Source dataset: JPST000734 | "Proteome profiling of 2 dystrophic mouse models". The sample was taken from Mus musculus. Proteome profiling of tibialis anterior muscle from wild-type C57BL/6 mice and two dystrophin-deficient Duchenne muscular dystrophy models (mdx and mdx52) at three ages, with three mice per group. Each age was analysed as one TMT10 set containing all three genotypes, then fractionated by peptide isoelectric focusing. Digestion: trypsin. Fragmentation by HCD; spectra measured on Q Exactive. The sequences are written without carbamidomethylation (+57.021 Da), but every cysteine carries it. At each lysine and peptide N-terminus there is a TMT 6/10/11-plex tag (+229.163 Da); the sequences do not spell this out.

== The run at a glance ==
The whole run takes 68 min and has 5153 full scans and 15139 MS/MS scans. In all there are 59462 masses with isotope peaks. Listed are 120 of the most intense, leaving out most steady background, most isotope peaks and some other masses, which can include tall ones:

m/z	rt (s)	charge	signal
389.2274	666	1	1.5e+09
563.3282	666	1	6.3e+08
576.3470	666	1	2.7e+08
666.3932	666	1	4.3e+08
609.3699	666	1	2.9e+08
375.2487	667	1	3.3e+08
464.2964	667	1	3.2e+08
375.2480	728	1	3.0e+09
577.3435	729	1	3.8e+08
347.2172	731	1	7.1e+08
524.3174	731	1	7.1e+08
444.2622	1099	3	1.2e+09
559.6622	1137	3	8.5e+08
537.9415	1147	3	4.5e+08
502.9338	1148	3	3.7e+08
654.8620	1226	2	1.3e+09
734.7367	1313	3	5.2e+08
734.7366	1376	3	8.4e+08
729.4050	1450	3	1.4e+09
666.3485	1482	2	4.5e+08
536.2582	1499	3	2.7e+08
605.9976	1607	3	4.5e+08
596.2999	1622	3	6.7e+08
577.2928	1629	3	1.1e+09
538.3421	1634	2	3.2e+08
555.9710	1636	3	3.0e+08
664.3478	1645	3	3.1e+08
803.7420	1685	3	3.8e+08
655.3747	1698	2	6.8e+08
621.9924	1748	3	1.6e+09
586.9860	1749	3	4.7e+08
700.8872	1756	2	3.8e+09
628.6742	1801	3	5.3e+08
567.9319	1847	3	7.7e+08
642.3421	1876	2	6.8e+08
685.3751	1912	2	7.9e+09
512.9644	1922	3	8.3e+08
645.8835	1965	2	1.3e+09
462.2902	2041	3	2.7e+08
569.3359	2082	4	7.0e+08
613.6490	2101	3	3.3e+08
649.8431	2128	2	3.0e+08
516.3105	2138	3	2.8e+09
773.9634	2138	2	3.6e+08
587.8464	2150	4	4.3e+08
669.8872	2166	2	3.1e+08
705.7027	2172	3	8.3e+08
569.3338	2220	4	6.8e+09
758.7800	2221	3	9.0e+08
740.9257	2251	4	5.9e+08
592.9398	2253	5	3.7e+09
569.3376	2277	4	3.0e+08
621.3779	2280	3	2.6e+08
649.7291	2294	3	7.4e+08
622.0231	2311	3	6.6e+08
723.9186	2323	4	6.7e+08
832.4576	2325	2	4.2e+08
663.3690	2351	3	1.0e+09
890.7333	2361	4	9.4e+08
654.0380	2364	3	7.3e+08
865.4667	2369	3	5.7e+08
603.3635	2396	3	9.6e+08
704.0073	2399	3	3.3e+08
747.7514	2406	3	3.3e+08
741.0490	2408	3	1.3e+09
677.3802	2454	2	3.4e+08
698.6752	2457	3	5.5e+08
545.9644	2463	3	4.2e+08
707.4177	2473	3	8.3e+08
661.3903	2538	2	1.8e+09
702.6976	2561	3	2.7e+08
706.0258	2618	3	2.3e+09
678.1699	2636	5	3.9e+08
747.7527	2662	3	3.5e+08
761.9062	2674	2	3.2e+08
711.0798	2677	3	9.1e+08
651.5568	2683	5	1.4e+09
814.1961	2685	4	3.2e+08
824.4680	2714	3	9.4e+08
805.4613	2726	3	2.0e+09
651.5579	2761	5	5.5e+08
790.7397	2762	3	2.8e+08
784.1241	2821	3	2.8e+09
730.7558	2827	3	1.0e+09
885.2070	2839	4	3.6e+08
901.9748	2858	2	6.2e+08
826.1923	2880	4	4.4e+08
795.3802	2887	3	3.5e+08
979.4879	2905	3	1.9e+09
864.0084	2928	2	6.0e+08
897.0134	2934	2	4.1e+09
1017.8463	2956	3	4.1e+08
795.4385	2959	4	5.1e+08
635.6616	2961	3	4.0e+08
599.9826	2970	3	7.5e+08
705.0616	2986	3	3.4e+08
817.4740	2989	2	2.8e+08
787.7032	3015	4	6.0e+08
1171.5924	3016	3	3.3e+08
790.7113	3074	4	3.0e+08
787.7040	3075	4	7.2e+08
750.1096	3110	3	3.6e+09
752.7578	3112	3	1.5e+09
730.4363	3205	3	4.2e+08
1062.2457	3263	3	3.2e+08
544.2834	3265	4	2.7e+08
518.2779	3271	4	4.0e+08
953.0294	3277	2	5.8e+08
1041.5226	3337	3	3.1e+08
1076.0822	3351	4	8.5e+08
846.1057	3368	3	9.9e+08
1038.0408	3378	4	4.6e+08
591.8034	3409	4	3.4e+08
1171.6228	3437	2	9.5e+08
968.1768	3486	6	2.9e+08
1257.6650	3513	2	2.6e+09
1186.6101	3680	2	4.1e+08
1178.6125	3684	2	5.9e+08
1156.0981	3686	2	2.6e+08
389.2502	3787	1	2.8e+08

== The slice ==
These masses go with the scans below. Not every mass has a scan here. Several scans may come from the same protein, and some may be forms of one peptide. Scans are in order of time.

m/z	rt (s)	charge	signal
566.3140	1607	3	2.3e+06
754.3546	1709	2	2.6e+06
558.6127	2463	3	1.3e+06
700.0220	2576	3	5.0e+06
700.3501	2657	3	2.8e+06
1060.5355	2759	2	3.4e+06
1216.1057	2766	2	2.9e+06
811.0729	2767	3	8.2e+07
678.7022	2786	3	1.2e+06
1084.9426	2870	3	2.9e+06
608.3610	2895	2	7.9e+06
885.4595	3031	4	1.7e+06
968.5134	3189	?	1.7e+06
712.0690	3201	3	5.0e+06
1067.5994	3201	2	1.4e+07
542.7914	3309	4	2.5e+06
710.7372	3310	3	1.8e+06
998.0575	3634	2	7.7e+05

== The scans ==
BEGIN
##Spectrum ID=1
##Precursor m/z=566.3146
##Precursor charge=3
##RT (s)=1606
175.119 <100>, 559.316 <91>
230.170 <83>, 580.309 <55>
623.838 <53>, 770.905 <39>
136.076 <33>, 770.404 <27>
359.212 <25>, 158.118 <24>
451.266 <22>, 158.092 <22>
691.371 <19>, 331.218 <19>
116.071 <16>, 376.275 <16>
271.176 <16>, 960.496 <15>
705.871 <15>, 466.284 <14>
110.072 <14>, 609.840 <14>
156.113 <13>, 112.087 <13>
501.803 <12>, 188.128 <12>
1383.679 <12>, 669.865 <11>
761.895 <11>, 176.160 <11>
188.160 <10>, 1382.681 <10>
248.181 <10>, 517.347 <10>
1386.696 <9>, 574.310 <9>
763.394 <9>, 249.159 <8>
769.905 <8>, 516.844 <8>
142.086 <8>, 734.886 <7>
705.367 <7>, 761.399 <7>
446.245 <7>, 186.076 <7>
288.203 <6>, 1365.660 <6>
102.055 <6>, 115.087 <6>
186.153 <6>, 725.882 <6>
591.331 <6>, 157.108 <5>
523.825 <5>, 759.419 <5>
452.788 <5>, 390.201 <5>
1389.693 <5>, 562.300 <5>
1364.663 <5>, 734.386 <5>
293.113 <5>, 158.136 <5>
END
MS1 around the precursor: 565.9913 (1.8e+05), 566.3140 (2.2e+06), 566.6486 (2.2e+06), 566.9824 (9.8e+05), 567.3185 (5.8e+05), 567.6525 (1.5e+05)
Matched peaks: 175.119 is y1 | 288.203 is y2 | 451.266 is y3 | 580.309 is y4 | 669.865 is y9^2 | 359.212 is b1 | 446.245 is b2 | 466.284 is b4^2 | 501.803 is b5^2 | 559.316 is b6^2 | 623.838 is b7^2 | 705.367 is b8^2 | 157.108 is y1-H2O | 158.092 is y1-NH3 | 271.176 is y2-NH3 | 562.300 is y4-H2O | 331.218 is a1 | 293.113 is int(EY) | 102.055 is imm. E | 112.087 is imm. R-NH3 | 136.076 is imm. Y | 230.170 is tag ion
Proposed sequence: ESQKADEYLR
Certainty: 0.99
From: Vacuolar protein sorting-associated protein 16 homolog (Vps16, Q920Q4)

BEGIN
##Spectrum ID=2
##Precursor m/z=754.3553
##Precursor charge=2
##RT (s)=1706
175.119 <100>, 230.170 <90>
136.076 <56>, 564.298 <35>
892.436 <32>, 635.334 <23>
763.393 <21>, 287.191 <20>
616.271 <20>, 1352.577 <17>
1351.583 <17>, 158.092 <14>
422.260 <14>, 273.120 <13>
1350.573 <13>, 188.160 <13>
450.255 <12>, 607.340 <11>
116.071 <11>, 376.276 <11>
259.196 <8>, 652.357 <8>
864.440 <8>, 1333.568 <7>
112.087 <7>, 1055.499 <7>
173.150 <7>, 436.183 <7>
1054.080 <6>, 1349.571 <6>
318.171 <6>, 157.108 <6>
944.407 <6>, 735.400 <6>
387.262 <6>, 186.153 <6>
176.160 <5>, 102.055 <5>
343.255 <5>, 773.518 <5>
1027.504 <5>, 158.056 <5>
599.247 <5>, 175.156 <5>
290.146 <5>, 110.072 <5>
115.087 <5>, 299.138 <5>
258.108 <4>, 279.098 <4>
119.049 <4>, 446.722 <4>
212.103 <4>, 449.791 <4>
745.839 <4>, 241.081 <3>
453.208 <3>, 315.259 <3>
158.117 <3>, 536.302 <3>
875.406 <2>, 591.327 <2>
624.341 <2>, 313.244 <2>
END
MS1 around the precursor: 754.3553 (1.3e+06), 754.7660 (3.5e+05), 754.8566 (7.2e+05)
Matched peaks: 175.119 is y1 | 290.146 is y2 | 453.208 is y3 | 616.271 is y4 | 944.407 is y7 | 287.191 is b1 | 450.255 is b2 | 564.298 is b3 | 635.334 is b4 | 763.393 is b5 | 892.436 is b6 | 1055.499 is b7 | 157.108 is y1-H2O | 158.092 is y1-NH3 | 273.120 is y2-NH3 | 436.183 is y3-NH3 | 599.247 is y4-NH3 | 875.406 is b6-NH3 | 259.196 is a1 | 422.260 is a2 | 536.302 is a3 | 607.340 is a4 | 735.400 is a5 | 864.440 is a6 | 1027.504 is a7 | 745.839 is precursor-NH3^2 | 258.108 is int(QE) | 279.098 is int(YD) | 102.055 is imm. E | 112.087 is imm. R-NH3 | 136.076 is imm. Y | 230.170 is tag ion
Proposed sequence: GYNAQEYYDR
Certainty: 0.99
From: Glycogen phosphorylase, muscle form (Pygm, Q9WUB3)

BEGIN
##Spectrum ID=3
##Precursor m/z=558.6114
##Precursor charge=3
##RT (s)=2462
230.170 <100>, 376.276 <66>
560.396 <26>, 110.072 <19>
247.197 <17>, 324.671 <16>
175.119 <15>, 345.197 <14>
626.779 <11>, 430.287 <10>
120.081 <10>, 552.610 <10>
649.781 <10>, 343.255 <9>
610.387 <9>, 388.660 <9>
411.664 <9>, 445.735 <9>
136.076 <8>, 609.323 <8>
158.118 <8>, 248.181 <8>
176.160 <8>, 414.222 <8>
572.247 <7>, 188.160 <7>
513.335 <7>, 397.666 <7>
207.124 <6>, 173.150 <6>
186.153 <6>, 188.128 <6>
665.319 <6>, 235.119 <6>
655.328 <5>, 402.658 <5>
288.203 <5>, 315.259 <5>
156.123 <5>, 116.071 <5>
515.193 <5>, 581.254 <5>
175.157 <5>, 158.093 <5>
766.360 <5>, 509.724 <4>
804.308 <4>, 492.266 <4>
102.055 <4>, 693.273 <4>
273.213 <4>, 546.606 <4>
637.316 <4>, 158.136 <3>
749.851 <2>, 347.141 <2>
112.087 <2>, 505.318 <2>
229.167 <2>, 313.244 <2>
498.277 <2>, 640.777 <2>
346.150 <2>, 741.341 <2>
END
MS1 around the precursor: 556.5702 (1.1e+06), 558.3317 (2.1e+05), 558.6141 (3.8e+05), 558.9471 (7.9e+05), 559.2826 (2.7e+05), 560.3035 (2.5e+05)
Matched peaks: 376.276 is y1 | 513.335 is y2 | 610.387 is y3 | 665.319 is y8^2 | 345.197 is b1 | 492.266 is b2 | 655.328 is b3 | 649.781 is b8^2 | 637.316 is b3-H2O | 804.308 is b4-H2O | 640.777 is b8-H2O^2 | 552.610 is precursor-H2O^3 | 102.055 is imm. E | 110.072 is imm. H | 120.081 is imm. F | 136.076 is imm. Y | 230.170 is tag ion
Proposed sequence: DFYELEPHK plus a calcium ion in place of two protons (+37.947 Da), site not determined
Certainty: 0.90
From: Glycogen phosphorylase, muscle form (Pygm, Q9WUB3)

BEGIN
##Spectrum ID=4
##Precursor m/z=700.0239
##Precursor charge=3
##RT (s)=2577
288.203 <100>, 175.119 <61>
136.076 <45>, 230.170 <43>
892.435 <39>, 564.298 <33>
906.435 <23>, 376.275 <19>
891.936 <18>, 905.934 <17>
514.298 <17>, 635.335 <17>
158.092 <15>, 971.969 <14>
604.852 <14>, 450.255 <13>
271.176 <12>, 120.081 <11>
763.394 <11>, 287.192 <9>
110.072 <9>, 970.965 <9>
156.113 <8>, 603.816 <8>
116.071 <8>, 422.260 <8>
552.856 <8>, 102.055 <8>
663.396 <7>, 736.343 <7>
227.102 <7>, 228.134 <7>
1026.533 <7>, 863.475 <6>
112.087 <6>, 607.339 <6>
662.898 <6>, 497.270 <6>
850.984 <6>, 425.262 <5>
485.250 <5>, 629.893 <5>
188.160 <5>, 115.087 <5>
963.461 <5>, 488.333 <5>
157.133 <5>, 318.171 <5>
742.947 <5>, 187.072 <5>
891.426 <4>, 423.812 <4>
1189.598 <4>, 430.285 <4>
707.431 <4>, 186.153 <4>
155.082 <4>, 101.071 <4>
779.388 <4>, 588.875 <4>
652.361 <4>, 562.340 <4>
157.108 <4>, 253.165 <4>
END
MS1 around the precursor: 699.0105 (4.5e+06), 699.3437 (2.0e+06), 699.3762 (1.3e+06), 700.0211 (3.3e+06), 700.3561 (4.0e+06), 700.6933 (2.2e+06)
Compared with scan 2, this peptide measures about 590.35 Da heavier. The peaks in common include scan 2's b1, b2, b3, b4, b5, b6 and y1.
Matched peaks: 175.119 is y1 | 288.203 is y2 | 514.298 is y4 | 603.816 is y9^2 | 906.435 is y14^2 | 287.192 is b1 | 450.255 is b2 | 564.298 is b3 | 635.335 is b4 | 763.394 is b5 | 892.435 is b6 | 736.343 is b10^2 | 905.934 is b13^2 | 157.108 is y1-H2O | 158.092 is y1-NH3 | 271.176 is y2-NH3 | 497.270 is y4-NH3 | 863.475 is y7-NH3 | 1026.533 is y8-NH3 | 1189.598 is y9-NH3 | 422.260 is a2 | 607.339 is a4 | 227.102 is int(PE) | 101.071 is imm. Q | 102.055 is imm. E | 112.087 is imm. R-NH3 | 136.076 is imm. Y | 230.170 is tag ion
Proposed sequence: GYNAQEYYD(-h2o)RIPELR
Certainty: 0.85
Alternative assignments: none of these (0.15)
From: Glycogen phosphorylase, muscle form (Pygm, Q9WUB3)

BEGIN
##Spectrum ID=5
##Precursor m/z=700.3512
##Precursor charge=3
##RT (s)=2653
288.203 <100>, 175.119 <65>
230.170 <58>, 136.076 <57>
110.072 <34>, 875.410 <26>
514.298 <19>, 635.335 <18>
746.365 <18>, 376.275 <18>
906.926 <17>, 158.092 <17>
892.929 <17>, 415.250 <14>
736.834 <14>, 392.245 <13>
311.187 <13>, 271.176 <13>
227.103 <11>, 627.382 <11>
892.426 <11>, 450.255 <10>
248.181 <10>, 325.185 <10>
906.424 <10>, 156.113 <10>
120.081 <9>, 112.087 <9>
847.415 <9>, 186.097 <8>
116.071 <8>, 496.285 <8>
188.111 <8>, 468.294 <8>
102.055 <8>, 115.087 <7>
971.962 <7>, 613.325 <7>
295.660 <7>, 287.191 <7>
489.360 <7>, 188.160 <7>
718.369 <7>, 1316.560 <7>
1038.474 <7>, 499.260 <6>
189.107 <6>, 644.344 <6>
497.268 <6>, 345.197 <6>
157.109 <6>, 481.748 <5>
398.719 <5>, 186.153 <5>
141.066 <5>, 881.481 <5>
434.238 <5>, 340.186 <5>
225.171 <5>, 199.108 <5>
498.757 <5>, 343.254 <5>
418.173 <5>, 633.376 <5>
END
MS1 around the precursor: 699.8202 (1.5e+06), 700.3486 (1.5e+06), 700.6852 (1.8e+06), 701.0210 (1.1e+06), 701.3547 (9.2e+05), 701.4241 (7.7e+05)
Compared with scan 4, the neutral mass is about 0.98 Da heavier. Shared peaks include that scan's b1, b2, b4, y1, y2 and y4. Moved by the same mass, divided by the ion's charge: that scan's b10^2 to 736.834, b13^2 to 906.424, y14^2 to 906.926.
Matched peaks: 175.119 is y1 | 288.203 is y2 | 514.298 is y4 | 627.382 is y5 | 392.245 is y6^2 | 906.926 is y14^2 | 287.191 is b1 | 450.255 is b2 | 635.335 is b4 | 746.365 is b5 | 875.410 is b6 | 1038.474 is b7 | 1316.560 is b9 | 736.834 is b10^2 | 906.424 is b13^2 | 157.109 is y1-H2O | 158.092 is y1-NH3 | 271.176 is y2-NH3 | 496.285 is y4-H2O | 497.268 is y4-NH3 | 881.481 is y7-NH3 | 718.369 is a5 | 847.415 is a6 | 199.108 is int(PE-CO) | 227.103 is int(PE) | 340.186 is int(IPE) | 102.055 is imm. E | 112.087 is imm. R-NH3 | 136.076 is imm. Y | 230.170 is tag ion
Proposed sequence: GYNAQ(-nh3)EYYDRIPELR
Certainty: 0.75
Alternative assignments: none of these (0.25)
From: Glycogen phosphorylase, muscle form (Pygm, Q9WUB3), if the peptide is right

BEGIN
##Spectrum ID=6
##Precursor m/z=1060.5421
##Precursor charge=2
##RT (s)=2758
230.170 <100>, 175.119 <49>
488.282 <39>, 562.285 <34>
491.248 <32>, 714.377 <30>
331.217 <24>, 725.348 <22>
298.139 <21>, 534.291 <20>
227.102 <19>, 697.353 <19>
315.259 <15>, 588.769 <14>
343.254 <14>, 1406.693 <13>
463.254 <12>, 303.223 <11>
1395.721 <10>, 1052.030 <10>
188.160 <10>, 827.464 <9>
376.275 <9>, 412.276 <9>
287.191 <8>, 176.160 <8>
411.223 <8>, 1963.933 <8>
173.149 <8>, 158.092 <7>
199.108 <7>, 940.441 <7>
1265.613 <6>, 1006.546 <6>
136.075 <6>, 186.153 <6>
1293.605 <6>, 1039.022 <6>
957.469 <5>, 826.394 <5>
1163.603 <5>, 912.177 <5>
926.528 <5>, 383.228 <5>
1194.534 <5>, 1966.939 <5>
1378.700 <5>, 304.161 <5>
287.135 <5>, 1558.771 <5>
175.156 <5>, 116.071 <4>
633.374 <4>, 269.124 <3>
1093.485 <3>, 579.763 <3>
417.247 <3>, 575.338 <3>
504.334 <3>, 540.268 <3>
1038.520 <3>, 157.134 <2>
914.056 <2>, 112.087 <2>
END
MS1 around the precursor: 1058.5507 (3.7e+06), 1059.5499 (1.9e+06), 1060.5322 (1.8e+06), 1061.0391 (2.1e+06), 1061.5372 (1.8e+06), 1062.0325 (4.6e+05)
Matched peaks: 175.119 is y1 | 304.161 is y2 | 417.247 is y3 | 488.282 is y4 | 714.377 is y6 | 827.464 is y7 | 926.528 is y8 | 1395.721 is y12 | 1558.771 is y13 | 331.217 is b1 | 491.248 is b2 | 562.285 is b3 | 725.348 is b4 | 826.394 is b5 | 940.441 is b6 | 1093.485 is b7 | 1194.534 is b8 | 1293.605 is b9 | 1406.693 is b10 | 158.092 is y1-NH3 | 287.135 is y2-NH3 | 697.353 is y6-NH3 | 1163.603 is y10-NH3 | 1378.700 is y12-NH3 | 588.769 is b8-H2O^2 | 303.223 is a1 | 463.254 is a2 | 534.291 is a3 | 1265.613 is a9 | 1052.030 is precursor-NH3^2 | 199.108 is int(PE-CO) | 227.102 is int(PE) | 298.139 is int(PEA) | 411.223 is int(LPEA) | 540.268 is int(PEALE) | 112.087 is imm. R-NH3 | 136.075 is imm. Y | 230.170 is tag ion
Proposed sequence: TCAYTNH(ox)TVLPEALER
Certainty: 0.90
From: Glycogen phosphorylase, muscle form (Pygm, Q9WUB3) (or a close relative)

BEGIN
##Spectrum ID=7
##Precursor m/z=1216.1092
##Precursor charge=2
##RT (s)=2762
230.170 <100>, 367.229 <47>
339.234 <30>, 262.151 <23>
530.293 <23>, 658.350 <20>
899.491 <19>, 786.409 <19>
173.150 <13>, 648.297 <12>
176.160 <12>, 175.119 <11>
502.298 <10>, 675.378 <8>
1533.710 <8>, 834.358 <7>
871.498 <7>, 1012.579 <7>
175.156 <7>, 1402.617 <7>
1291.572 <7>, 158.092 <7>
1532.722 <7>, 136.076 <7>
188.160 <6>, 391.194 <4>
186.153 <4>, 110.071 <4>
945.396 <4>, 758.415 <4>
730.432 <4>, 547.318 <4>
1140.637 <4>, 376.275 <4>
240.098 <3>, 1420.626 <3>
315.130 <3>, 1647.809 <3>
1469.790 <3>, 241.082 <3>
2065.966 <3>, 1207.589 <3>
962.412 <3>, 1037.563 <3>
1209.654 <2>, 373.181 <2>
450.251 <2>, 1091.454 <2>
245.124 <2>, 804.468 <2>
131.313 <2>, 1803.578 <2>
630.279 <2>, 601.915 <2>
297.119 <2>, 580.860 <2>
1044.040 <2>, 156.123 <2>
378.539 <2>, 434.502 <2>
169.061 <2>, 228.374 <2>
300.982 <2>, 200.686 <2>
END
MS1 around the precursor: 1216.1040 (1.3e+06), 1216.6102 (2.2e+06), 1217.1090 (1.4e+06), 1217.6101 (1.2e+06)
Matched peaks: 175.119 is y1 | 262.151 is y2 | 391.194 is y3 | 648.297 is y5 | 834.358 is y7 | 962.412 is y8 | 1091.454 is y9 | 1291.572 is y11 | 1532.722 is y13 | 367.229 is b1 | 530.293 is b2 | 658.350 is b3 | 786.409 is b4 | 899.491 is b5 | 1012.579 is b6 | 1140.637 is b7 | 1469.790 is b10 | 158.092 is y1-NH3 | 245.124 is y2-NH3 | 373.181 is y3-H2O | 630.279 is y5-H2O | 945.396 is y8-NH3 | 1402.617 is y12-NH3 | 1209.654 is b8-H2O | 339.234 is a1 | 502.298 is a2 | 758.415 is a4 | 871.498 is a5 | 1207.589 is precursor-NH3^2 | 297.119 is int(EQG-H2O) | 315.130 is int(EQG) | 110.071 is imm. H | 136.076 is imm. Y | 230.170 is tag ion
Proposed sequence: HYQQLLQSLEQGEQEESR
Certainty: 0.99
From: Plectin (Plec, Q9QXS1)

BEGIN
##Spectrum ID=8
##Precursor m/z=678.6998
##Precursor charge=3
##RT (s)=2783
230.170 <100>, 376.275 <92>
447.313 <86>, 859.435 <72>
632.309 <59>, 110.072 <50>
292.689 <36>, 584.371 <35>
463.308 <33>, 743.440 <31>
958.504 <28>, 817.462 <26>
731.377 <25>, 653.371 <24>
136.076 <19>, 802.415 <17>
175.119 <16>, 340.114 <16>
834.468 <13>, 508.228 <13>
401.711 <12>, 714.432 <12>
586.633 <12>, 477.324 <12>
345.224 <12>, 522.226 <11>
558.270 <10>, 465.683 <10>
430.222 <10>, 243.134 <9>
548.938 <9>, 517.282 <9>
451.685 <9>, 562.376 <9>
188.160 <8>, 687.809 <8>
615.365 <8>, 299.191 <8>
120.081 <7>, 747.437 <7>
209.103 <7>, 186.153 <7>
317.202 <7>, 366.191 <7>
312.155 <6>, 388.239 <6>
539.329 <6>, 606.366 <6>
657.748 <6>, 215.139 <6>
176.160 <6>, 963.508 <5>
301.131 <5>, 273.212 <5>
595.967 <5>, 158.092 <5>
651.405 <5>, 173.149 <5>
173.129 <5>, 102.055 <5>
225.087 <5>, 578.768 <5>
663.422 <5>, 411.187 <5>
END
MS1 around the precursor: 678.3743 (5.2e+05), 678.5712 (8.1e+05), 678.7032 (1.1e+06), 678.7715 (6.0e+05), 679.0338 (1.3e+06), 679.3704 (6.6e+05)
Matched peaks: 376.275 is y1 | 447.313 is y2 | 584.371 is y3 | 292.689 is y3^2 | 747.437 is y4 | 834.468 is y5 | 963.508 is y6 | 317.202 is b1 | 388.239 is b2 | 517.282 is b3 | 632.309 is b4 | 731.377 is b5 | 802.415 is b6 | 859.435 is b7 | 958.504 is b8 | 209.103 is int(HA) | 215.139 is int(LE-CO) | 243.134 is int(LE) | 301.131 is int(YH) | 102.055 is imm. E | 110.072 is imm. H | 136.076 is imm. Y | 230.170 is tag ion
Proposed sequence: SAEDVAGVLESYHAK
Certainty: 0.99
From: 3-hydroxyisobutyryl-CoA hydrolase, mitochondrial (Hibch, Q8QZS1)

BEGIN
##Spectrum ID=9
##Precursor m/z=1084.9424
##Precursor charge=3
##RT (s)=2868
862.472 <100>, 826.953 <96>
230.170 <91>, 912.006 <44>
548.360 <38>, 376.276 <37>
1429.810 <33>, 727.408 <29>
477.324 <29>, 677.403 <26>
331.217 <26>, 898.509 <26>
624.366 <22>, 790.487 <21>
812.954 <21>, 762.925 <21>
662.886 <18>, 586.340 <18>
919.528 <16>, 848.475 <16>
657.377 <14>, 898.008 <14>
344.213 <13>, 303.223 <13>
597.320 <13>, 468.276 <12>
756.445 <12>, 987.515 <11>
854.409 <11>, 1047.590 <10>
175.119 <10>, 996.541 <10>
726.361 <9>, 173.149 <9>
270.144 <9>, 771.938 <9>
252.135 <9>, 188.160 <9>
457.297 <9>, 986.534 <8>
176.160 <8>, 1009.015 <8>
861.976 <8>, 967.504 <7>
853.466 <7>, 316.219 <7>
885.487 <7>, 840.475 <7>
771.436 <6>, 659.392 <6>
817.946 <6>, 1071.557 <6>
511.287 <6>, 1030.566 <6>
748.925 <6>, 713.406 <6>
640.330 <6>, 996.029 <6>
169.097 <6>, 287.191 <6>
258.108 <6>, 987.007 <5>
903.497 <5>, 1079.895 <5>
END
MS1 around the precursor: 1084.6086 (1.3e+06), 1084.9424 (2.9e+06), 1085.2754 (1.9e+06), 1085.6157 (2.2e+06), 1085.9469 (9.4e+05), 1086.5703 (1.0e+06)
Matched peaks: 376.276 is y1 | 477.324 is y2 | 548.360 is y3 | 677.403 is y4 | 790.487 is y5 | 919.528 is y6 | 1047.590 is y7 | 1429.810 is y11 | 331.217 is b1 | 468.276 is b2 | 597.320 is b3 | 726.361 is b4 | 967.504 is b6 | 662.886 is b7^2 | 727.408 is b8^2 | 762.925 is b9^2 | 826.953 is b10^2 | 862.472 is b11^2 | 912.006 is b12^2 | 659.392 is y4-H2O | 1030.566 is y7-NH3 | 817.946 is b10-H2O^2 | 853.466 is b11-H2O^2 | 903.497 is b12-NH3^2 | 303.223 is a1 | 169.097 is int(PA) | 252.135 is int(PAT-H2O) | 258.108 is int(EQ) | 270.144 is int(PAT) | 511.287 is int(PATLQ) | 640.330 is int(PATLQE) | 230.170 is tag ion
Proposed sequence: THEEQLKEAQAVPATLQELEATK isolated at M+1
Certainty: 0.99
From: Plectin (Plec, Q9QXS1)

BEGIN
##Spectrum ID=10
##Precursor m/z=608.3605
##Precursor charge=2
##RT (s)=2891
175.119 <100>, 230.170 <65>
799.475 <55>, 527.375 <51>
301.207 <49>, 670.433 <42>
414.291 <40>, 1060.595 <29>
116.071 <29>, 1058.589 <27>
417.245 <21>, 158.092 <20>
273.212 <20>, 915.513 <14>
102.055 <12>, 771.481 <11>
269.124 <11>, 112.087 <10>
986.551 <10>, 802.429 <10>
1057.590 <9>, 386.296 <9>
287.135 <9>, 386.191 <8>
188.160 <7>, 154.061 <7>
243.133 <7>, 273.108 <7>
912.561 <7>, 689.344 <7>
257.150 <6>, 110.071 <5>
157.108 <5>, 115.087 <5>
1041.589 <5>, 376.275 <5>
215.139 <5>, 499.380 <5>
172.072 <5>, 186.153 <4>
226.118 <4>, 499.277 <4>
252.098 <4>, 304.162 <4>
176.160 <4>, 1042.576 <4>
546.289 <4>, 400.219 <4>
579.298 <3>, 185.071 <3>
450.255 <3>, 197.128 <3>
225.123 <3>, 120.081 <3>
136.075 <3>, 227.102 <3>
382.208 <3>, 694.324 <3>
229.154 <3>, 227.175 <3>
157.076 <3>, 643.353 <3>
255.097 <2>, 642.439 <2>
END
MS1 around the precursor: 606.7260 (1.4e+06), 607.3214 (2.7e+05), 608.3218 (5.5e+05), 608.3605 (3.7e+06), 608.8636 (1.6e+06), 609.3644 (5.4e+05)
Matched peaks: 175.119 is y1 | 304.162 is y2 | 417.245 is y3 | 546.289 is y4 | 689.344 is y5 | 802.429 is y6 | 915.513 is y7 | 301.207 is b1 | 414.291 is b2 | 527.375 is b3 | 670.433 is b4 | 799.475 is b5 | 912.561 is b6 | 157.108 is y1-H2O | 158.092 is y1-NH3 | 287.135 is y2-NH3 | 400.219 is y3-NH3 | 273.212 is a1 | 386.296 is a2 | 499.380 is a3 | 642.439 is a4 | 771.481 is a5 | 215.139 is int(EI-CO) | 225.123 is int(EI-H2O) | 227.175 is int(LL) | 229.154 is int(LE(me)-CO) | 243.133 is int(EI) | 255.097 is int(E(me)E-H2O) | 257.150 is int(LE(me)) | 273.108 is int(E(me)E) | 386.191 is int(LE(me)E) | 499.277 is int(LLE(me)E) | 102.055 is imm. E | 112.087 is imm. R-NH3 | 230.170 is tag ion
Proposed sequence: ALLE(me)EIER
Certainty: 0.90
From: Plectin (Plec, Q9QXS1) (or a close relative)

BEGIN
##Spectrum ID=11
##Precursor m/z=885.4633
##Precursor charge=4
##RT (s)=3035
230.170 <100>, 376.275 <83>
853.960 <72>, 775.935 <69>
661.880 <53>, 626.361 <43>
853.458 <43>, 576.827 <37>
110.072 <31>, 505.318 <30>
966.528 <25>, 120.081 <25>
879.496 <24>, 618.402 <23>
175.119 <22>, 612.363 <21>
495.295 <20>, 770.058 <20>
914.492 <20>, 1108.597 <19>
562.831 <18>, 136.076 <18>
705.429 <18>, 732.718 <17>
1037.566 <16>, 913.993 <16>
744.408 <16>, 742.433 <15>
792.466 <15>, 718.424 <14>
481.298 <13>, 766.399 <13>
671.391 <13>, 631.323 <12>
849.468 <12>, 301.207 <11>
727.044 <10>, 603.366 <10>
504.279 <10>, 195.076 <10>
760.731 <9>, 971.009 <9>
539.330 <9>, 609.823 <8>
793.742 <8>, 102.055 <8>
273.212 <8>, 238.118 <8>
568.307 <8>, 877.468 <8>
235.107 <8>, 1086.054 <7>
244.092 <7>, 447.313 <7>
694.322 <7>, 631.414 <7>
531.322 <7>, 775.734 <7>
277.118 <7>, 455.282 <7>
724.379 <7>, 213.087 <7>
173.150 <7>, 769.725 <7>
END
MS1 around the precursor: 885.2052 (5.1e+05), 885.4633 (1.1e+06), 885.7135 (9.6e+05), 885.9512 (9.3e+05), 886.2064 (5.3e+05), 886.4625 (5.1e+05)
Matched peaks: 376.275 is y1 | 505.318 is y2 | 618.402 is y3 | 705.429 is y4 | 792.466 is y5 | 879.496 is y6 | 966.528 is y7 | 1037.566 is y8 | 1108.597 is y9 | 495.295 is b4^2 | 576.827 is b5^2 | 626.361 is b6^2 | 661.880 is b7^2 | 718.424 is b8^2 | 775.935 is b9^2 | 849.468 is b10^2 | 102.055 is imm. E | 120.081 is imm. F | 136.076 is imm. Y | 230.170 is tag ion
Proposed sequence: EKLCYVALDFE(me)QE(me)M(ox)ATAASSSSLEK
Certainty: 0.60
Alternative assignments: none of these (0.40)
From: Actin, cytoplasmic 2 (Actg1, P63260) (or a close relative), if the peptide is right

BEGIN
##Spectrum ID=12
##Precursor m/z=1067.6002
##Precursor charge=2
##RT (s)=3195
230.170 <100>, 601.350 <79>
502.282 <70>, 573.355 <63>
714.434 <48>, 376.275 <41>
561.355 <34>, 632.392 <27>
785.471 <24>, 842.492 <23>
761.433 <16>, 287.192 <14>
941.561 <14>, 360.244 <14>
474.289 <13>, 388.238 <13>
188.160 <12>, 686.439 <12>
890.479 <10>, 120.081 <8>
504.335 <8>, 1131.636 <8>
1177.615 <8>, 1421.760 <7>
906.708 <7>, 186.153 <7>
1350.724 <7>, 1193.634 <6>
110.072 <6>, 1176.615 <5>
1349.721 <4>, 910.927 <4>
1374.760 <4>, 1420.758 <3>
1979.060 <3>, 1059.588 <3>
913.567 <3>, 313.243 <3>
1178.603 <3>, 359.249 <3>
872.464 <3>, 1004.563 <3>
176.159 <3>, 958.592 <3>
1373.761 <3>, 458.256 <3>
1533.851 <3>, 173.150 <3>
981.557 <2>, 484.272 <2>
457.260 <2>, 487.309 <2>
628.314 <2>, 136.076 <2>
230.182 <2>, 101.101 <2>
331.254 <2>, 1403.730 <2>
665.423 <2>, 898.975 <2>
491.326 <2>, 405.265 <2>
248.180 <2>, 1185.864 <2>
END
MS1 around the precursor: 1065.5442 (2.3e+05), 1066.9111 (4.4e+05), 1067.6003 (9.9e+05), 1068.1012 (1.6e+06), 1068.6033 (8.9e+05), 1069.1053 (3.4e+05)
Matched peaks: 376.275 is y1 | 504.335 is y2 | 561.355 is y3 | 632.392 is y4 | 761.433 is y5 | 890.479 is y6 | 1193.634 is y8 | 1349.721 is y10 | 1420.758 is y11 | 1533.851 is y12 | 287.192 is b1 | 388.238 is b2 | 502.282 is b3 | 601.350 is b4 | 714.434 is b5 | 785.471 is b6 | 842.492 is b7 | 941.561 is b8 | 1131.636 is b9 | 1373.761 is b11 | 359.249 is y1-NH3 | 487.309 is y2-NH3 | 872.464 is y6-H2O | 1176.615 is y8-NH3 | 1403.730 is y11-NH3 | 484.272 is b3-H2O | 360.244 is a2 | 474.289 is a3 | 573.355 is a4 | 686.439 is a5 | 913.567 is a8 | 230.170 is tag ion | 1374.760 is b11 iso1
Proposed sequence: GTNVIAGVW(kyn)LEEAGQK
Certainty: 0.90
From: Plectin (Plec, Q9QXS1)

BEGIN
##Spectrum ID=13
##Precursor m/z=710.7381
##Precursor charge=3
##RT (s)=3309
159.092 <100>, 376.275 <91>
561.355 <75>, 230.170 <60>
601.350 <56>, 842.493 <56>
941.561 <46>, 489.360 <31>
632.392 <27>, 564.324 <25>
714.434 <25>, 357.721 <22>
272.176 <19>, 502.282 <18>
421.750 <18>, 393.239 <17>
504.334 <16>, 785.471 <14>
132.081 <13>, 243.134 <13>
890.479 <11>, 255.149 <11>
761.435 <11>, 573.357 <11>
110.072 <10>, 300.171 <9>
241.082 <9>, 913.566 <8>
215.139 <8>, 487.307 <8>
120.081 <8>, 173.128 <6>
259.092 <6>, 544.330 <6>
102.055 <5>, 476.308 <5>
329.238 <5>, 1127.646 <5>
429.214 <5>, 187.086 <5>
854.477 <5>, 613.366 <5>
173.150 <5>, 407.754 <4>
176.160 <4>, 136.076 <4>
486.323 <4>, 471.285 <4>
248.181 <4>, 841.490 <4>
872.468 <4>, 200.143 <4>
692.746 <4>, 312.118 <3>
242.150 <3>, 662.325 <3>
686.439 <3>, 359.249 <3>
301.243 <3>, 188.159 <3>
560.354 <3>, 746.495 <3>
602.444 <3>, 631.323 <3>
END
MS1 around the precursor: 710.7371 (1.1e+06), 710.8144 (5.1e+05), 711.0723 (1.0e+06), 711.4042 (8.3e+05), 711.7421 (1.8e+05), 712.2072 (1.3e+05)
Against scan 12, the neutral mass is about 3.99 Da lighter. The peaks in common include that scan's b7, b8, y1, y2, y3, y4, y5 and y6. Shifted by that mass: scan 12's b9 to 1127.646.
Matched peaks: 376.275 is y1 | 504.334 is y2 | 561.355 is y3 | 632.392 is y4 | 761.435 is y5 | 890.479 is y6 | 502.282 is b3 | 601.350 is b4 | 714.434 is b5 | 785.471 is b6 | 842.493 is b7 | 941.561 is b8 | 1127.646 is b9 | 359.249 is y1-NH3 | 486.323 is y2-H2O | 487.307 is y2-NH3 | 544.330 is y3-NH3 | 872.468 is y6-H2O | 573.357 is a4 | 686.439 is a5 | 913.566 is a8 | 215.139 is int(LE-CO) | 241.082 is int(EE-H2O) | 242.150 is int(IAG) | 243.134 is int(LE) | 259.092 is int(EE) | 272.176 is int(WL-CO) | 300.171 is int(WL) | 429.214 is int(WLE) | 102.055 is imm. E | 159.092 is imm. W | 230.170 is tag ion
Proposed sequence: GTNVIAGVWLEEAGQK
Certainty: 0.99
From: Plectin (Plec, Q9QXS1)

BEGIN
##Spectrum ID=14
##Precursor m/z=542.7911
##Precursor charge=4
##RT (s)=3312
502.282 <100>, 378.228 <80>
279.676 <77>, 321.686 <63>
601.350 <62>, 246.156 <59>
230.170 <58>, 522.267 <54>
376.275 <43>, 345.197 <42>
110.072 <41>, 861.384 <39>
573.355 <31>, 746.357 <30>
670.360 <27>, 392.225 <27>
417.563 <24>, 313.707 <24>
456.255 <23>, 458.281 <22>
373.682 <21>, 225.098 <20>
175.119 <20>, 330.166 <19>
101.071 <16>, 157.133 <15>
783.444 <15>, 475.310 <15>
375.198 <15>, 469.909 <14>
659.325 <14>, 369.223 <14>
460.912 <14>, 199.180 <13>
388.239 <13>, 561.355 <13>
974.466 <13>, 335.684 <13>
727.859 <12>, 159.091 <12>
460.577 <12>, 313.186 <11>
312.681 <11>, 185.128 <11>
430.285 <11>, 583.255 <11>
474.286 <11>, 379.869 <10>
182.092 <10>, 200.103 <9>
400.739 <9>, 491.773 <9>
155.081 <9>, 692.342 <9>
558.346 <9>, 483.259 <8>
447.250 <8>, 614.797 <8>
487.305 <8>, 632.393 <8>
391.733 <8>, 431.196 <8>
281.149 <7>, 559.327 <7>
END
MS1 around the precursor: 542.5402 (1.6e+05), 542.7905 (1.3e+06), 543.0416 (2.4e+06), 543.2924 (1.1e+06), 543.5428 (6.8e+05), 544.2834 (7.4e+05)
Relative to scan 13, the neutral mass is about 37.94 Da heavier. Shared peaks include scan 13's b3, b4, y1, y3 and y4.
Matched peaks: 376.275 is y1 | 561.355 is y3 | 632.393 is y4 | 692.342 is y10^2 | 727.859 is y11^2 | 388.239 is b2 | 502.282 is b3 | 601.350 is b4 | 487.305 is y2-NH3 | 474.286 is a3 | 573.355 is a4 | 101.071 is imm. Q | 159.091 is imm. W | 230.170 is tag ion
Proposed sequence: GTNVIAGVWLEEAGQK and a calcium ion in place of two protons (+37.947 Da), position not fixed by the fragments
Certainty: 0.90
From: Plectin (Plec, Q9QXS1)

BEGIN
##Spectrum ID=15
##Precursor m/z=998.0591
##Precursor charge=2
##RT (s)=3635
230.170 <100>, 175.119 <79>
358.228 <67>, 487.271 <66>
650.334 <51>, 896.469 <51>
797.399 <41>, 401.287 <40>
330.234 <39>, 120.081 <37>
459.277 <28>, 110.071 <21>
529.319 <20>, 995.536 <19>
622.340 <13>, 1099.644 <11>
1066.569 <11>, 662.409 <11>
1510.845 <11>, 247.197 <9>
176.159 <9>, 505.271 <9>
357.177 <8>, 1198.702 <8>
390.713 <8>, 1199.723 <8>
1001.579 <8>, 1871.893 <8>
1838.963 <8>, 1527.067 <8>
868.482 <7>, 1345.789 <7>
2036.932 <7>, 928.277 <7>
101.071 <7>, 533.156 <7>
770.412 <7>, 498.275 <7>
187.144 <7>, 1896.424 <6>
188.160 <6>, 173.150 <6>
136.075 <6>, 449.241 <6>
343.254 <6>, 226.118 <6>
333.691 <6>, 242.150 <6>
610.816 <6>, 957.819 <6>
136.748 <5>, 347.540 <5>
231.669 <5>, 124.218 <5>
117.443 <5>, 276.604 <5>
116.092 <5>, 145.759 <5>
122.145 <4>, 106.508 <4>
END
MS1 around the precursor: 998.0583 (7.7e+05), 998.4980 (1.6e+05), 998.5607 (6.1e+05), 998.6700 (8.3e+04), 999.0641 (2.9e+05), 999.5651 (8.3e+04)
Matched peaks: 175.119 is y1 | 401.287 is y3 | 1099.644 is y10 | 1198.702 is y11 | 1345.789 is y12 | 358.228 is b1 | 487.271 is b2 | 650.334 is b3 | 797.399 is b4 | 896.469 is b5 | 995.536 is b6 | 1066.569 is b7 | 330.234 is a1 | 459.277 is a2 | 622.340 is a3 | 242.150 is int(LQ) | 357.177 is int(LQD) | 101.071 is imm. Q | 120.081 is imm. F | 136.075 is imm. Y | 230.170 is tag ion
Proposed sequence: QEYFVVAATLQDIIR
Certainty: 0.99
From: Glycogen phosphorylase, muscle form (Pygm, Q9WUB3) (or a close relative)

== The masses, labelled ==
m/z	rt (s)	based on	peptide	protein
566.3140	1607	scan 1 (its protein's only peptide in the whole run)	ESQKADEYLR	Vps16 (rests on one peptide)
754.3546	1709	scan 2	GYNAQEYYDR	Pygm
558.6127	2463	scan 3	DFYELEPHK + a calcium ion in place of two protons (+37.947 Da) (site open)	Pygm
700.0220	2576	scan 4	GYNAQEYYD(-h2o)RIPELR	Pygm
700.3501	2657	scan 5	GYNAQ(-nh3)EYYDRIPELR (uncertain)	Pygm, if the peptide is right
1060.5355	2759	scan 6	TCAYTNH(ox)TVLPEALER	Pygm (or a close relative)
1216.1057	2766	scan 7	HYQQLLQSLEQGEQEESR	Plec
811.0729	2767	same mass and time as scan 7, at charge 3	HYQQLLQSLEQGEQEESR	Plec
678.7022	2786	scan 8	SAEDVAGVLESYHAK	Hibch
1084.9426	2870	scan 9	THEEQLKEAQAVPATLQELEATK isolated at M+1	Plec
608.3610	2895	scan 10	ALLE(me)EIER	Plec (or a close relative)
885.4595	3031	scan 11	EKLCYVALDFE(me)QE(me)M(ox)ATAASSSSLEK (uncertain)	Actg1 (or a close relative), if the peptide is right
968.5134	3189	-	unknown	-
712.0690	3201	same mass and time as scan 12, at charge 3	GTNVIAGVW(kyn)LEEAGQK	Plec
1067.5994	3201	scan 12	GTNVIAGVW(kyn)LEEAGQK	Plec
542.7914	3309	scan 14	GTNVIAGVWLEEAGQK + a calcium ion in place of two protons (+37.947 Da) (site open)	Plec
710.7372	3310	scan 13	GTNVIAGVWLEEAGQK	Plec
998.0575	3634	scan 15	QEYFVVAATLQDIIR	Pygm (or a close relative)

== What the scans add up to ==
- Scans 2, 3, 4, 6 and 15: 5 peptides of Glycogen phosphorylase, muscle form (Pygm, Q9WUB3). These scans cover residues 296-310, 372-387, 471-479 and 726-740 of its 842 residues. 2 of the peptides could also come from a close relative. Scan 5 may belong here too.
- Scans 7, 9, 10, 12, 13 and 14: 4 peptides of Plectin (Plec, Q9QXS1). These scans cover residues 1109-1126, 1252-1274, 1398-1405 and 3166-3181 of its 4691 residues. 1 of the peptides could also come from a close relative.